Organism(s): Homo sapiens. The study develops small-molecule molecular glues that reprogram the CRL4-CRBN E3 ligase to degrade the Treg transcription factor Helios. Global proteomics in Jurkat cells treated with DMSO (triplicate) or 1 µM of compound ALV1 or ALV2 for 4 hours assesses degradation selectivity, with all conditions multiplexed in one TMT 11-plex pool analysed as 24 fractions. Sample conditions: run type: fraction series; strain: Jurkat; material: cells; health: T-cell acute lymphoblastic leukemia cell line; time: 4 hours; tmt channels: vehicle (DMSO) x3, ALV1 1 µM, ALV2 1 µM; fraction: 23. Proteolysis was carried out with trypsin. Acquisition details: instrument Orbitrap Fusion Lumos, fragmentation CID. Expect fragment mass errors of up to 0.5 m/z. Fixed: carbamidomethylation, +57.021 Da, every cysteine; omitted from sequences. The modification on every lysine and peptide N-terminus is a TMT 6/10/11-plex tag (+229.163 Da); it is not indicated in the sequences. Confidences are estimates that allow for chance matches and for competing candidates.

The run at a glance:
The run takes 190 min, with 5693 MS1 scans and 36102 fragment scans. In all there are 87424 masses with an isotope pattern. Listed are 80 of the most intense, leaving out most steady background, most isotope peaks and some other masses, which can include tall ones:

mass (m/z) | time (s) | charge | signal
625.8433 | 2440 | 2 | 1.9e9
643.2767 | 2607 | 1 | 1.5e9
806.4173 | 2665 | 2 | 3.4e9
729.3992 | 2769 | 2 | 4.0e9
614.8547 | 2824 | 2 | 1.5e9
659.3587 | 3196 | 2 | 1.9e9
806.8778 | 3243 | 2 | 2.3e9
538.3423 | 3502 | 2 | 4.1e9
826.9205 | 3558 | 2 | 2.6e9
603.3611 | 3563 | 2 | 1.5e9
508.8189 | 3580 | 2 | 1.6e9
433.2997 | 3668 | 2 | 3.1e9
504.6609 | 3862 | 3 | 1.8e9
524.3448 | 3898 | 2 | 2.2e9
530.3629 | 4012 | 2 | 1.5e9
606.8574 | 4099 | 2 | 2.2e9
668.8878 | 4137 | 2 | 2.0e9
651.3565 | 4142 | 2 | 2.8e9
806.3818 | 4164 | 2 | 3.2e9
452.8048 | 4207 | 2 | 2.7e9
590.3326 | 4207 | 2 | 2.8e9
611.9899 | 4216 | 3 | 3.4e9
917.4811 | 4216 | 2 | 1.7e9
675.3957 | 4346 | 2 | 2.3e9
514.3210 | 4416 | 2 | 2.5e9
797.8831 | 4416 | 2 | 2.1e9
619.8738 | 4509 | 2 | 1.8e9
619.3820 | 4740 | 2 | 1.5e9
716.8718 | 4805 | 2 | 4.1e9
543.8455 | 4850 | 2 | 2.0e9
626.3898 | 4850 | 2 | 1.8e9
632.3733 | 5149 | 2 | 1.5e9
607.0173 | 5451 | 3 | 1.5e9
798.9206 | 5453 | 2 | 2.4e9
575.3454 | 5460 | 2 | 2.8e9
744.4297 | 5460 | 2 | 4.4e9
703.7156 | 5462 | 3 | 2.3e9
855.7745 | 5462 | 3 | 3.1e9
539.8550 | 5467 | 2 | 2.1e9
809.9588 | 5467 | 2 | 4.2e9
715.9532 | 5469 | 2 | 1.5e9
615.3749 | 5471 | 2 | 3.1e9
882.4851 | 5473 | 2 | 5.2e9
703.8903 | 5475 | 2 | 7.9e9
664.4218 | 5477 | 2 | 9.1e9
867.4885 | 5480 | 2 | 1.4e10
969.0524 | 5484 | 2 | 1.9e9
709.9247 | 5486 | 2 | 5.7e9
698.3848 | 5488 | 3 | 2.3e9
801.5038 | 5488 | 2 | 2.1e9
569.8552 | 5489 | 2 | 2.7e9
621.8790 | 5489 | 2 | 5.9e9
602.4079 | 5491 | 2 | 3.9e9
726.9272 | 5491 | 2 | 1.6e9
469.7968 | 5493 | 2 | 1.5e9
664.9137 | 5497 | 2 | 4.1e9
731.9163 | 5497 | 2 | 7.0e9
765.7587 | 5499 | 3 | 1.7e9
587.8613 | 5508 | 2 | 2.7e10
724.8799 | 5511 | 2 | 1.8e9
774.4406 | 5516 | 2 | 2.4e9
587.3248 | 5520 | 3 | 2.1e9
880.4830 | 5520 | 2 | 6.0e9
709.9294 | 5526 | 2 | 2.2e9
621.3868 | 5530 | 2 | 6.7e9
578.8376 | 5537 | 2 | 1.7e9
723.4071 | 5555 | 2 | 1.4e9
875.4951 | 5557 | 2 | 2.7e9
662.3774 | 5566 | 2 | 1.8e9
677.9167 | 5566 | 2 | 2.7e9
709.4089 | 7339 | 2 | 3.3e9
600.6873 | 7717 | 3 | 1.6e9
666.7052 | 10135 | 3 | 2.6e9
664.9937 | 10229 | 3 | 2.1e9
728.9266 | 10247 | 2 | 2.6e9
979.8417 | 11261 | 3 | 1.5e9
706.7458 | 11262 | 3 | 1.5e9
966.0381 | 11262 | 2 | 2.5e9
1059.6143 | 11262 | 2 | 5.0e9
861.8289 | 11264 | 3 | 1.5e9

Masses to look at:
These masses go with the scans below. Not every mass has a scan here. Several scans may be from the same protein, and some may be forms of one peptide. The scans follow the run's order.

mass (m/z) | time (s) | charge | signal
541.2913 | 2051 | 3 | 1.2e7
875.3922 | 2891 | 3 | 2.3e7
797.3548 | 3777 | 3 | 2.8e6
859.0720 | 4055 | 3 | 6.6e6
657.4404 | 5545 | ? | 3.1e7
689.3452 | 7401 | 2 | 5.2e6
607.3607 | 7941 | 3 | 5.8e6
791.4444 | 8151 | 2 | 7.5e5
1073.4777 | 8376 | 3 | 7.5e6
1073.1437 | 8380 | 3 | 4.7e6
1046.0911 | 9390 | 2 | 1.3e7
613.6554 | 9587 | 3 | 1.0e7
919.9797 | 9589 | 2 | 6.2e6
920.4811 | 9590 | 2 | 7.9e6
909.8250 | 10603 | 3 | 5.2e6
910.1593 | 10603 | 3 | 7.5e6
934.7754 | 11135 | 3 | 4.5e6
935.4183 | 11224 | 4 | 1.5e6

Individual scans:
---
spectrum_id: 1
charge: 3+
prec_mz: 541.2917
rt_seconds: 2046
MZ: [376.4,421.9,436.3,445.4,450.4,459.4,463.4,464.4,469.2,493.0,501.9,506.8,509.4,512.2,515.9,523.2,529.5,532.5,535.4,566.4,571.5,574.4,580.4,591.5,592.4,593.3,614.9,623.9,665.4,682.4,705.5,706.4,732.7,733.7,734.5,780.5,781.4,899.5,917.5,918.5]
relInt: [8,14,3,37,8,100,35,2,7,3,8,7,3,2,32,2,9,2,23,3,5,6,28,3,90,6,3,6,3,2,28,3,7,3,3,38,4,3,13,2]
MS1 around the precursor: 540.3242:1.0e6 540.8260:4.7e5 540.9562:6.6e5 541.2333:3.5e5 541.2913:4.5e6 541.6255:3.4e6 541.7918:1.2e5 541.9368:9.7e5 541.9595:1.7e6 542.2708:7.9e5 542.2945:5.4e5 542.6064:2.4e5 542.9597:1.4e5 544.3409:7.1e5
Ions assigned: 376.4 = y1, 463.4 = y2, 592.4 = y3, 705.5 = y4, 421.9 = y5^2+, 566.4 = y8^2+, 665.4 = b4, 780.5 = b5, 917.5 = b6, 459.4 = b6^2+, 515.9 = b7^2+, 580.4 = b8^2+, 445.4 = y2-18, 574.4 = y3-18, 899.5 = b6-18, 450.4 = b6-18^2+, 535.4 = p-18^3+, 464.4 = y2 M+1, 593.3 = y3 M+1, 706.4 = y4 M+1, 781.4 = b5 M+1, 918.5 = b6 M+1
Candidate: FNSSDHIESK [99%]

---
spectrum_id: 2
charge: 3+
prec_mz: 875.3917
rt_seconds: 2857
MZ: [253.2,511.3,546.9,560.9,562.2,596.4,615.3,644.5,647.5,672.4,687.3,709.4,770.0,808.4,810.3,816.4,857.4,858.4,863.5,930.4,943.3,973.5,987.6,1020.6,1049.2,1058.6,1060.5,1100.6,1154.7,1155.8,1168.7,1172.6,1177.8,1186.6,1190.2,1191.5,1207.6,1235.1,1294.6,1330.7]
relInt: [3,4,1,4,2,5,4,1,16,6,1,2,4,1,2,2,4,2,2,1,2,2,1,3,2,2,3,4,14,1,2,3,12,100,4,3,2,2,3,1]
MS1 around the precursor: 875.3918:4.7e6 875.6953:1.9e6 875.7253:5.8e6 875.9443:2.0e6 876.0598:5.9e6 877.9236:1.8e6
Ions assigned: 253.2 = y2, 1060.5 = y9, 1207.6 = y10, 1294.6 = y11, 615.3 = b5, 672.4 = b6, 816.4 = b8, 930.4 = b10, 1172.6 = b13, 1330.7 = b15, 1100.6 = b22^2+, 1186.6 = b24^2+, 511.3 = b4-17, 1154.7 = b13-18, 1177.8 = b24-18^2+, 1155.8 = b13-18 M+1
Candidate: GSGPSGGSGGGANGTSFSYTFHGDPH [99%]

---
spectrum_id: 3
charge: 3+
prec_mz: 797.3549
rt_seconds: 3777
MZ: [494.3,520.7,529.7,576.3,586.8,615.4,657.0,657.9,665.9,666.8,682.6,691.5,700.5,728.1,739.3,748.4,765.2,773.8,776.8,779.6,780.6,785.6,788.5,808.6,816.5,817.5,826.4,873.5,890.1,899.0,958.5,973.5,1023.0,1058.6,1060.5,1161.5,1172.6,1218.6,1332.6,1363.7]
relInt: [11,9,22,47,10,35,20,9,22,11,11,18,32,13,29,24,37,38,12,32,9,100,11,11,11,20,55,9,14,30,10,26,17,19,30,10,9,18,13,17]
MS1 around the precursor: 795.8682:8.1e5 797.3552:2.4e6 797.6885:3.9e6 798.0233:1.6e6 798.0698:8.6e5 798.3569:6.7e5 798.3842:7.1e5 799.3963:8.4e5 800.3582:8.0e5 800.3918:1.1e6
Compared with scan 2, the neutral mass is about 234.11 Da lighter. Recurring here: that scan's b8 and b13. Shifted by that mass: scan 2's y9 to 826.4 (y7 here), y10 to 973.5 (y8 here), y11 to 1060.5 (y9 here).
Ions assigned: 576.3 = y5, 739.3 = y6, 826.4 = y7, 973.5 = y8, 1060.5 = y9, 1161.5 = y10, 1218.6 = y11, 1332.6 = y12, 816.5 = b8, 873.5 = b9, 494.3 = b11^2+, 1058.6 = b12, 529.7 = b12^2+, 1172.6 = b13, 586.8 = b13^2+, 665.9 = b15^2+, 958.5 = b20^2+, 657.0 = b15-18^2+, 700.5 = b16-18^2+, 773.8 = b17-18^2+, 817.5 = b18-18^2+, 899.0 = b19-18^2+, 1023.0 = b21-18^2+, 615.4 = b5 or b14^2+
Candidate: GSGPSGGSGGGANGTSFSYTFHGD [90%]

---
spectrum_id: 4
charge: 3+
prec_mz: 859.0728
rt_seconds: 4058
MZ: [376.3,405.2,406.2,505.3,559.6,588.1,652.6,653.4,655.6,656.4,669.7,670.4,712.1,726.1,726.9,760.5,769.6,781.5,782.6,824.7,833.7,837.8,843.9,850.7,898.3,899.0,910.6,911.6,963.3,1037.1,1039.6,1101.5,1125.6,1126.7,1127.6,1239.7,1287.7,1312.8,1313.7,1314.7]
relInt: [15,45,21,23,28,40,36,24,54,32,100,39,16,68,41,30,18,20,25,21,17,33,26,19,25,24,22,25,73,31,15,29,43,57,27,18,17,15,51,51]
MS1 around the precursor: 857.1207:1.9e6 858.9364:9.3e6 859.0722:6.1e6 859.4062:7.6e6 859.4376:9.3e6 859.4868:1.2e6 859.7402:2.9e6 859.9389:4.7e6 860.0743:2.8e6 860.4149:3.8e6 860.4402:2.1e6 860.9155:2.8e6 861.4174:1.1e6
Ions assigned: 376.3 = y1, 505.3 = y2, 652.6 = y3, 781.5 = y4, 910.6 = y5, 1125.6 = y7, 559.6 = b7^2+, 588.1 = b8^2+, 669.7 = b9^2+, 726.1 = b10^2+, 769.6 = b11^2+, 833.7 = b12^2+, 898.3 = b13^2+, 760.5 = b11-18^2+, 824.7 = b12-18^2+
Candidate: NYDHDQDGYISQEEFEK [99%]

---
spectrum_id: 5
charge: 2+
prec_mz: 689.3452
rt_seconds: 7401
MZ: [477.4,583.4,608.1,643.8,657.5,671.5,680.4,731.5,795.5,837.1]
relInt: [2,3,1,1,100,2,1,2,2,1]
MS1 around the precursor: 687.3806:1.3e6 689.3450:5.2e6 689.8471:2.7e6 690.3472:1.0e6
Ions assigned: 583.4 = y5, 795.5 = b5
Candidate: AM[Oxidation]FAEFFGGR [60%]

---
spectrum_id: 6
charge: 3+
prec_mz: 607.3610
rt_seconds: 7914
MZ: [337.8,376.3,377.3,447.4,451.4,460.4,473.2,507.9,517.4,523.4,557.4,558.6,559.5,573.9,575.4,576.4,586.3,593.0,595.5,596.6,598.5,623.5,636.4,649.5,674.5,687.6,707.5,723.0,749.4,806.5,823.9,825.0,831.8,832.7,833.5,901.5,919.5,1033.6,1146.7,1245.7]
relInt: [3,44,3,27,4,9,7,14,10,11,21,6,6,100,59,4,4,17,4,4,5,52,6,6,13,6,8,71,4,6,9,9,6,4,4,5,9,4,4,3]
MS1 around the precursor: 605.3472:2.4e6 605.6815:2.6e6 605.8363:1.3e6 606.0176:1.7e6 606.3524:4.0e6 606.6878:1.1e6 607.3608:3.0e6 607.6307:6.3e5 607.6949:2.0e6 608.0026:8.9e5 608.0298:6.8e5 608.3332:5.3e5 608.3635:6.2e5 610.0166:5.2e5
Ions assigned: 376.3 = y1, 447.4 = y2, 575.4 = y3, 674.5 = y4, 337.8 = y4^2+, 507.9 = y7^2+, 749.4 = b4, 806.5 = b5, 919.5 = b6, 460.4 = b6^2+, 1033.6 = b7, 517.4 = b7^2+, 1146.7 = b8, 573.9 = b8^2+, 1245.7 = b9, 623.5 = b9^2+, 687.6 = b10^2+, 723.0 = b11^2+, 557.4 = y3-18, 377.3 = y1 M+1, 558.6 = y3-18 M+1, 576.4 = y3 M+1
Candidate: N[Deamidated]YIQGINLVQAK [75%]; else NYIQ[Deamidated]GINLVQAK [20%]

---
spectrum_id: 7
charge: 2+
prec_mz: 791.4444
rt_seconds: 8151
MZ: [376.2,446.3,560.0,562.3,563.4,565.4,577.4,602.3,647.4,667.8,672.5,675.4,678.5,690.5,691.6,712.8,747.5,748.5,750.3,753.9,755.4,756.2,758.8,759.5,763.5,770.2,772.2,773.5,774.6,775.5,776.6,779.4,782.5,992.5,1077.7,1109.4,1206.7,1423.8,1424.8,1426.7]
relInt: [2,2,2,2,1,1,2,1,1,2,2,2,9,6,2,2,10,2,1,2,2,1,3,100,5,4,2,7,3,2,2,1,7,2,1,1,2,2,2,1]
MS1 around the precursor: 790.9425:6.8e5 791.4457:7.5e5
Ions assigned: 376.2 = y1, 770.2 = y5, 1206.7 = b9, 782.5 = p-18^2+
Candidate: MNSHLAPPEK [45%]; else M[Oxidation]MGLEVLGEK isolated at M+1 [25%]

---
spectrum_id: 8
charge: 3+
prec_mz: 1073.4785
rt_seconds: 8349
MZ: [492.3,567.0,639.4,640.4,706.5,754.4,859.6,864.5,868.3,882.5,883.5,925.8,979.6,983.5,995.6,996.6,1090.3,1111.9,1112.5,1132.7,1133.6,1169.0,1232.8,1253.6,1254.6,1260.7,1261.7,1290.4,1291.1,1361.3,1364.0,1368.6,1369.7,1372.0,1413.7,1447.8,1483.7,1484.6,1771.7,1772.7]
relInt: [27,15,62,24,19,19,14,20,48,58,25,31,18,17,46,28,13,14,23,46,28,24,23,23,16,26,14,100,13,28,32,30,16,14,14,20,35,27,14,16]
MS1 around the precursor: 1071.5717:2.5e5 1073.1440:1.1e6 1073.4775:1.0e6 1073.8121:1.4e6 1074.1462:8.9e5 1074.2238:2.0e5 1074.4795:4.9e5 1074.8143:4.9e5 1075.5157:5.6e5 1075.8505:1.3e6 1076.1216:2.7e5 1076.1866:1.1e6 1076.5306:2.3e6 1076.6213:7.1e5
Ions assigned: 639.4 = y5, 754.4 = y6, 882.5 = y7, 995.6 = y8, 1132.7 = y9, 567.0 = y9^2+, 1261.7 = y10, 1447.8 = y11, 868.3 = y13^2+, 925.8 = y14^2+, 983.5 = y15^2+, 1364.0 = y22^2+, 492.3 = b2, 706.5 = b4, 864.5 = b6, 1253.6 = b9, 1368.6 = b10, 1483.7 = b11, 1771.7 = b13, 979.6 = b14^2+, 1112.5 = b16^2+, 1290.4 = b19^2+, 1372.0 = b20^2+, 859.6 = y13-18^2+, 1413.7 = b21-18^2+, 1169.0 = b17^2+ or y18-18^2+, 640.4 = y5 M+1, 883.5 = y7 M+1, 1133.6 = y9 M+1, 1254.6 = b9 M+1, 1369.7 = b10 M+1, 1484.6 = b11 M+1, 1772.7 = b13 M+1
Candidate: FDLTGTCNDDDCQWQ[Deamidated]HIQDYTLSR [45%]; else FDLTGTCNDDDCQWQHIQDYTLSR isolated at M+1 [20%]; else FDLTGTCNDDDCQWQHIQ[Deamidated]DYTLSR [15%]; else FDLTGTCNDDDCQ[Deamidated]WQHIQDYTLSR [10%]

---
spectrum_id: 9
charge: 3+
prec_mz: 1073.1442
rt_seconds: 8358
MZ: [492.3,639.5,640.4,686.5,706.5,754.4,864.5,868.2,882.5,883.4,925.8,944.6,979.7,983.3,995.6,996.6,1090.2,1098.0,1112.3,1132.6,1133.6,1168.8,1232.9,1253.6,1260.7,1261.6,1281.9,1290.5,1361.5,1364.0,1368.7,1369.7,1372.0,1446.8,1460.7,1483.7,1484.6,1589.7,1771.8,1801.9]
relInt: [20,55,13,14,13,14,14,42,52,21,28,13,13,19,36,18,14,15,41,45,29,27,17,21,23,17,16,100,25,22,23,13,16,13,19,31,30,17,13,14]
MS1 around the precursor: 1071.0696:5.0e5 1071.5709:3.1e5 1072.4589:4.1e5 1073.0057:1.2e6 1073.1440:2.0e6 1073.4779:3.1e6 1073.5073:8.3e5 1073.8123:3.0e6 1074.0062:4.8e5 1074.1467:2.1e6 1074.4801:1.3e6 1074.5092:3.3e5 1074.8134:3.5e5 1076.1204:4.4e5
Ions assigned: 639.5 = y5, 754.4 = y6, 882.5 = y7, 995.6 = y8, 1132.6 = y9, 1260.7 = y10, 1446.8 = y11, 868.2 = y13^2+, 925.8 = y14^2+, 983.3 = y15^2+, 1364.0 = y22^2+, 492.3 = b2, 706.5 = b4, 864.5 = b6, 1253.6 = b9, 1368.7 = b10, 1483.7 = b11, 1771.8 = b13, 979.7 = b14^2+, 1112.3 = b16^2+, 1232.9 = b18^2+, 1290.5 = b19^2+, 1372.0 = b20^2+, 1168.8 = b17^2+ or y18-18^2+, 640.4 = y5 M+1, 883.4 = y7 M+1, 996.6 = y8 M+1, 1133.6 = y9 M+1, 1261.6 = y10 M+1, 1369.7 = b10 M+1, 1484.6 = b11 M+1
Candidate: FDLTGTCNDDDCQWQHIQDYTLSR [99%]

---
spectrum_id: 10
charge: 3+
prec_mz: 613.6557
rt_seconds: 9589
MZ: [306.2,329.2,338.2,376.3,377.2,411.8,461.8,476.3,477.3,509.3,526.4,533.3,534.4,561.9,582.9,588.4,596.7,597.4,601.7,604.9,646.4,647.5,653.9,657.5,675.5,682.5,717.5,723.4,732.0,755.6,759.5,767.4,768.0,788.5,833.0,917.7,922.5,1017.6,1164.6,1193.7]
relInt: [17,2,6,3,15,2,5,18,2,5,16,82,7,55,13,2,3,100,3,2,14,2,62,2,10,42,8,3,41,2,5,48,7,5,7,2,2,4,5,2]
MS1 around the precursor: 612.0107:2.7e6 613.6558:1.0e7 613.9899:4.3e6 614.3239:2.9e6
Ions assigned: 306.2 = y2, 377.2 = y3, 476.3 = y4, 533.3 = y5, 646.4 = y6, 717.5 = y7, 788.5 = y8, 917.7 = y9, 759.5 = b5, 922.5 = b6, 461.8 = b6^2+, 526.4 = b7^2+, 561.9 = b8^2+, 1193.7 = b9, 597.4 = b9^2+, 653.9 = b10^2+, 682.5 = b11^2+, 732.0 = b12^2+, 767.4 = b13^2+, 833.0 = b14^2+, 588.4 = b9-18^2+, 477.3 = y4 M+1, 534.4 = y5 M+1, 647.5 = y6 M+1
Candidate: ETVEAYEAALGVAMR [99%]

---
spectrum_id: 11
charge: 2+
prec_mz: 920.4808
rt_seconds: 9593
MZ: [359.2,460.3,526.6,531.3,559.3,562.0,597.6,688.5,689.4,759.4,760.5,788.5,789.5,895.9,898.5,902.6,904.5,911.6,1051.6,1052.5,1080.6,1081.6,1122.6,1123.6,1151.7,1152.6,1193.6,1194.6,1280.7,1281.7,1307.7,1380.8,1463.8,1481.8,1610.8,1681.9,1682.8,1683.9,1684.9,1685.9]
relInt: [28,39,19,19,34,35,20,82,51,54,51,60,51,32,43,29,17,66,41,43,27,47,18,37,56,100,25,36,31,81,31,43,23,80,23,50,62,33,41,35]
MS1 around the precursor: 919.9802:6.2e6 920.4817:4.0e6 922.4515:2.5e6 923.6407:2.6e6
Ions assigned: 788.5 = y8, 1080.6 = y10, 1151.7 = y11, 1280.7 = y12, 460.3 = b2, 559.3 = b3, 688.5 = b4, 759.4 = b5, 1051.6 = b7, 1122.6 = b8, 1193.6 = b9, 1463.8 = y14-17, 904.5 = b6-18, 531.3 = a3
Candidate: ETVEAYEAALGVAMR isolated at M+1 [99%]

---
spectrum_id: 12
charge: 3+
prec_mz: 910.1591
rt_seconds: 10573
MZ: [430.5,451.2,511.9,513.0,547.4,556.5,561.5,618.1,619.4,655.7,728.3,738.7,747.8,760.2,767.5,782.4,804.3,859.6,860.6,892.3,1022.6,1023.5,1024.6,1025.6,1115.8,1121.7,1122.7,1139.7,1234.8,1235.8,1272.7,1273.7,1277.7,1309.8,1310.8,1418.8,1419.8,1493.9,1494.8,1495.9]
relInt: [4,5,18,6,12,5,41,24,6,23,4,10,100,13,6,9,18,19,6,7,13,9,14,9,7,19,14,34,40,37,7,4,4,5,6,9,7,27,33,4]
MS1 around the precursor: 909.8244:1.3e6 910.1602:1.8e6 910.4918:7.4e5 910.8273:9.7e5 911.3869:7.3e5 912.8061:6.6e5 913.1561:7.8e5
Ions assigned: 767.5 = y7, 1024.6 = y9, 556.5 = y10^2+, 1309.8 = y12, 655.7 = y12^2+, 1493.9 = y14, 747.8 = y14^2+, 804.3 = y15^2+, 859.6 = b6, 430.5 = b6^2+, 1022.6 = b7, 511.9 = b7^2+, 561.5 = b8^2+, 1234.8 = b9, 618.1 = b9^2+, 1418.8 = b11, 738.7 = y14-18^2+, 1121.7 = b8 or b19^2+, 860.6 = b6 M+1, 1023.5 = b7 M+1, 1025.6 = y9 M+1, 1235.8 = b9 M+1, 1419.8 = b11 M+1
Candidate: TAQDTLYVLPSPTSPCPSPVLVR isolated at M+1 [90%]

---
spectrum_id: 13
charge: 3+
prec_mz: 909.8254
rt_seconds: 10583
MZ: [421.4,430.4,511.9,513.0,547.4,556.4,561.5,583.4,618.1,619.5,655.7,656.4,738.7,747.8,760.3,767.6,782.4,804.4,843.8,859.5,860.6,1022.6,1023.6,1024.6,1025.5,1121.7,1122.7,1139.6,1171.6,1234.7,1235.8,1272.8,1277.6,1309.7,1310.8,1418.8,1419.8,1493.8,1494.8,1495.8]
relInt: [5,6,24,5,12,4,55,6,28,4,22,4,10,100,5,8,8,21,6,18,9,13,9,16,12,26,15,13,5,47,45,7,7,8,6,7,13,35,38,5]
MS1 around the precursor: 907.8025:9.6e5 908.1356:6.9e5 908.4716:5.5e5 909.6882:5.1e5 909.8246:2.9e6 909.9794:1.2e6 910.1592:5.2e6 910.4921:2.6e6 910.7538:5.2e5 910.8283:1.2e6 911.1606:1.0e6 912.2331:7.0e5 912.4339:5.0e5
Ions assigned: 583.4 = y5, 767.6 = y7, 1024.6 = y9, 556.4 = y10^2+, 1309.7 = y12, 655.7 = y12^2+, 1493.8 = y14, 747.8 = y14^2+, 804.4 = y15^2+, 859.5 = b6, 430.4 = b6^2+, 1022.6 = b7, 511.9 = b7^2+, 561.5 = b8^2+, 1234.7 = b9, 618.1 = b9^2+, 1418.8 = b11, 738.7 = y14-18^2+, 1121.7 = b8 or b19^2+, 860.6 = b6 M+1, 1023.6 = b7 M+1, 1025.5 = y9 M+1, 1235.8 = b9 M+1, 1310.8 = y12 M+1, 1494.8 = y14 M+1
Candidate: TAQDTLYVLPSPTSPCPSPVLVR [90%]

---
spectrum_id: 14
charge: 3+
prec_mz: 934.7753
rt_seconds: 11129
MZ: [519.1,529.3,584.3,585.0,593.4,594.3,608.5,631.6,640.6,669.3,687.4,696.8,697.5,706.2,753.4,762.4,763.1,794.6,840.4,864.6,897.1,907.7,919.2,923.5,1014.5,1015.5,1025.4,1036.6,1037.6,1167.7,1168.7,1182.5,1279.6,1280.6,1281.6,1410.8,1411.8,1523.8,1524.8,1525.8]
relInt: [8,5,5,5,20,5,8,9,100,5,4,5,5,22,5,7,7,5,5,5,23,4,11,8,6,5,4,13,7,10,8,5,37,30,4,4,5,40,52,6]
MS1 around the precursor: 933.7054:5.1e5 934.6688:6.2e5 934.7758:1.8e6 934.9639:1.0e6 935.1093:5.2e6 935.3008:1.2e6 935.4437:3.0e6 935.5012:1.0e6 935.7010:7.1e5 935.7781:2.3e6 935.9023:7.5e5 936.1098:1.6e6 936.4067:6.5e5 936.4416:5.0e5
Ions assigned: 593.4 = y5, 753.4 = y6, 840.4 = y7, 1014.5 = y9, 1182.5 = y11, 1279.6 = y12, 640.6 = y12^2+, 696.8 = y13^2+, 794.6 = b5, 923.5 = b6, 1036.6 = b7, 519.1 = b7^2+, 1167.7 = b8, 1410.8 = b10, 706.2 = b10^2+, 1523.8 = b11, 762.4 = b11^2+, 631.6 = y12-18^2+, 594.3 = y5 M+1, 1015.5 = y9 M+1, 1037.6 = b7 M+1, 1168.7 = b8 M+1, 1280.6 = y12 M+1
Candidate: FFGNVELMQDLPPASSSCPSM[Oxidation]SR [99%]

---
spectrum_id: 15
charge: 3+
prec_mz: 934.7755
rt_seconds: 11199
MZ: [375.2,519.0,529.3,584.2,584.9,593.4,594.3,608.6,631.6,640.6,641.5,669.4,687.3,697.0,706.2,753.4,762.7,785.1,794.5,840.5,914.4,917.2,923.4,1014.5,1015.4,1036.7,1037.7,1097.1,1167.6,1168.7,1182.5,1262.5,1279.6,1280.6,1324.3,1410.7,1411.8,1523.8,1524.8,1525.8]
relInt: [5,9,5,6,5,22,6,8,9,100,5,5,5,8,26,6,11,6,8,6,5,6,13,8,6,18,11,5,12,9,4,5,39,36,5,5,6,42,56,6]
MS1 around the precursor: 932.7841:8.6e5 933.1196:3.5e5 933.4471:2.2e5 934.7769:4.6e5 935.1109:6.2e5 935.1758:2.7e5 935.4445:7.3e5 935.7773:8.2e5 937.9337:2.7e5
Same precursor as scan 14. Recurring here: scan 14's y5, y6, y7, y9, y11, y12, y12^2+ and y13^2+.
Ions assigned: 593.4 = y5, 753.4 = y6, 840.5 = y7, 1014.5 = y9, 1182.5 = y11, 1279.6 = y12, 640.6 = y12^2+, 697.0 = y13^2+, 794.5 = b5, 923.4 = b6, 1036.7 = b7, 519.0 = b7^2+, 1167.6 = b8, 1410.7 = b10, 706.2 = b10^2+, 1523.8 = b11, 762.7 = b11^2+, 631.6 = y12-18^2+, 594.3 = y5 M+1, 1015.4 = y9 M+1, 1037.7 = b7 M+1, 1168.7 = b8 M+1, 1280.6 = y12 M+1
Candidate: FFGNVELMQDLPPASSSCPSM[Oxidation]SR [99%]

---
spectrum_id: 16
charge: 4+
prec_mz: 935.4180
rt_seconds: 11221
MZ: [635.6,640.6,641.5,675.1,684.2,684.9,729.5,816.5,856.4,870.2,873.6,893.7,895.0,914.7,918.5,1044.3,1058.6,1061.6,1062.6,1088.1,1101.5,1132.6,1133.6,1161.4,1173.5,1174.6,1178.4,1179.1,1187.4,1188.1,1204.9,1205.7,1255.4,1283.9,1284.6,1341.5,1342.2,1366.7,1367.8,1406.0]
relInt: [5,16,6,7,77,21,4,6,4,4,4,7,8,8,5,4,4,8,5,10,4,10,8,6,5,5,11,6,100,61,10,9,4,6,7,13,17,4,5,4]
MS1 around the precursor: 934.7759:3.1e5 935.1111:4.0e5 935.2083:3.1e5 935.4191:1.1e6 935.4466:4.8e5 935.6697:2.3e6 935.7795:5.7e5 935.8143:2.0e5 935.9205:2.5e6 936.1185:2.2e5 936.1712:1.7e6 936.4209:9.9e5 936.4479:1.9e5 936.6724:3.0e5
Ions assigned: 1061.6 = y9, 1132.6 = y10, 635.6 = y11^2+, 1366.7 = y12, 684.2 = y12^2+, 1044.3 = y18^2+, 1161.4 = y20^2+, 1204.9 = y21^2+, 1255.4 = y22^2+, 1283.9 = y23^2+, 1341.5 = y24^2+, 729.5 = b7, 816.5 = b8, 873.6 = b9, 1058.6 = b12, 1173.5 = b13, 1187.4 = b24^2+, 1062.6 = y9 M+1, 1133.6 = y10 M+1
Candidate: GSGPSGGSGGGAN[Deamidated]GTSFSYTFHGDPHAMFAEFFGGR [45%]

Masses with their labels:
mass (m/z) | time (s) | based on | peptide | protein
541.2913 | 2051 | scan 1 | FNSSDHIESK | NAF1
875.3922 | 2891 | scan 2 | GSGPSGGSGGGANGTSFSYTFHGDPH | DNAJB1
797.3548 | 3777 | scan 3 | GSGPSGGSGGGANGTSFSYTFHGD | DNAJB1
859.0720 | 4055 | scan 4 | NYDHDQDGYISQEEFEK | RASGRP1
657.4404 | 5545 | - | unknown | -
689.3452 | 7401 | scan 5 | AM[Oxidation]FAEFFGGR (uncertain) | DNAJB1, if the peptide is right
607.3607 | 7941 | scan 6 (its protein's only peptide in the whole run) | N[Deamidated]YIQGINLVQAK (site uncertain) | MRPL12 (rests on one peptide)
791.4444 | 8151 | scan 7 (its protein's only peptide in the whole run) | MNSHLAPPEK (only a guess) | CEP295NL, if the peptide is right (rests on one peptide)
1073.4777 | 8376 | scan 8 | FDLTGTCNDDDCQWQ[Deamidated]HIQDYTLSR (uncertain) | ZFC3H1
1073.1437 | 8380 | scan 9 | FDLTGTCNDDDCQWQHIQDYTLSR | ZFC3H1
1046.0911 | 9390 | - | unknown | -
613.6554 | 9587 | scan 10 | ETVEAYEAALGVAMR | ZFC3H1
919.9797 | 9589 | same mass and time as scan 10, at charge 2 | ETVEAYEAALGVAMR | ZFC3H1
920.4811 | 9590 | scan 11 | ETVEAYEAALGVAMR isolated at M+1 | ZFC3H1
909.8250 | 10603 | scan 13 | TAQDTLYVLPSPTSPCPSPVLVR | RASGRP1
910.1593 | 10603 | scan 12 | TAQDTLYVLPSPTSPCPSPVLVR isolated at M+1 | RASGRP1
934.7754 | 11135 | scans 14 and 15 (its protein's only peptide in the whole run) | FFGNVELMQDLPPASSSCPSM[Oxidation]SR | C1orf174 (rests on one peptide)
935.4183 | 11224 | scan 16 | GSGPSGGSGGGAN[Deamidated]GTSFSYTFHGDPHAMFAEFFGGR (only a guess) | DNAJB1, if the peptide is right

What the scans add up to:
- Scans 2 and 3: 2 peptides of DnaJ homolog subfamily B member 1 (DNAJB1, P25685). These scans cover residues 74-99 of its 340 residues. Scans 5 and 16 may belong here too.
- Scans 4, 12 and 13: 2 peptides of RAS guanyl-releasing protein 1 (RASGRP1, O95267). These scans cover residues 481-497 and 698-720 of its 797 residues.
- Scans 8, 9, 10 and 11: 2 peptides of Zinc finger C3H1 domain-containing protein (ZFC3H1, O60293). These scans cover residues 1188-1211 and 1763-1777 of its 1989 residues.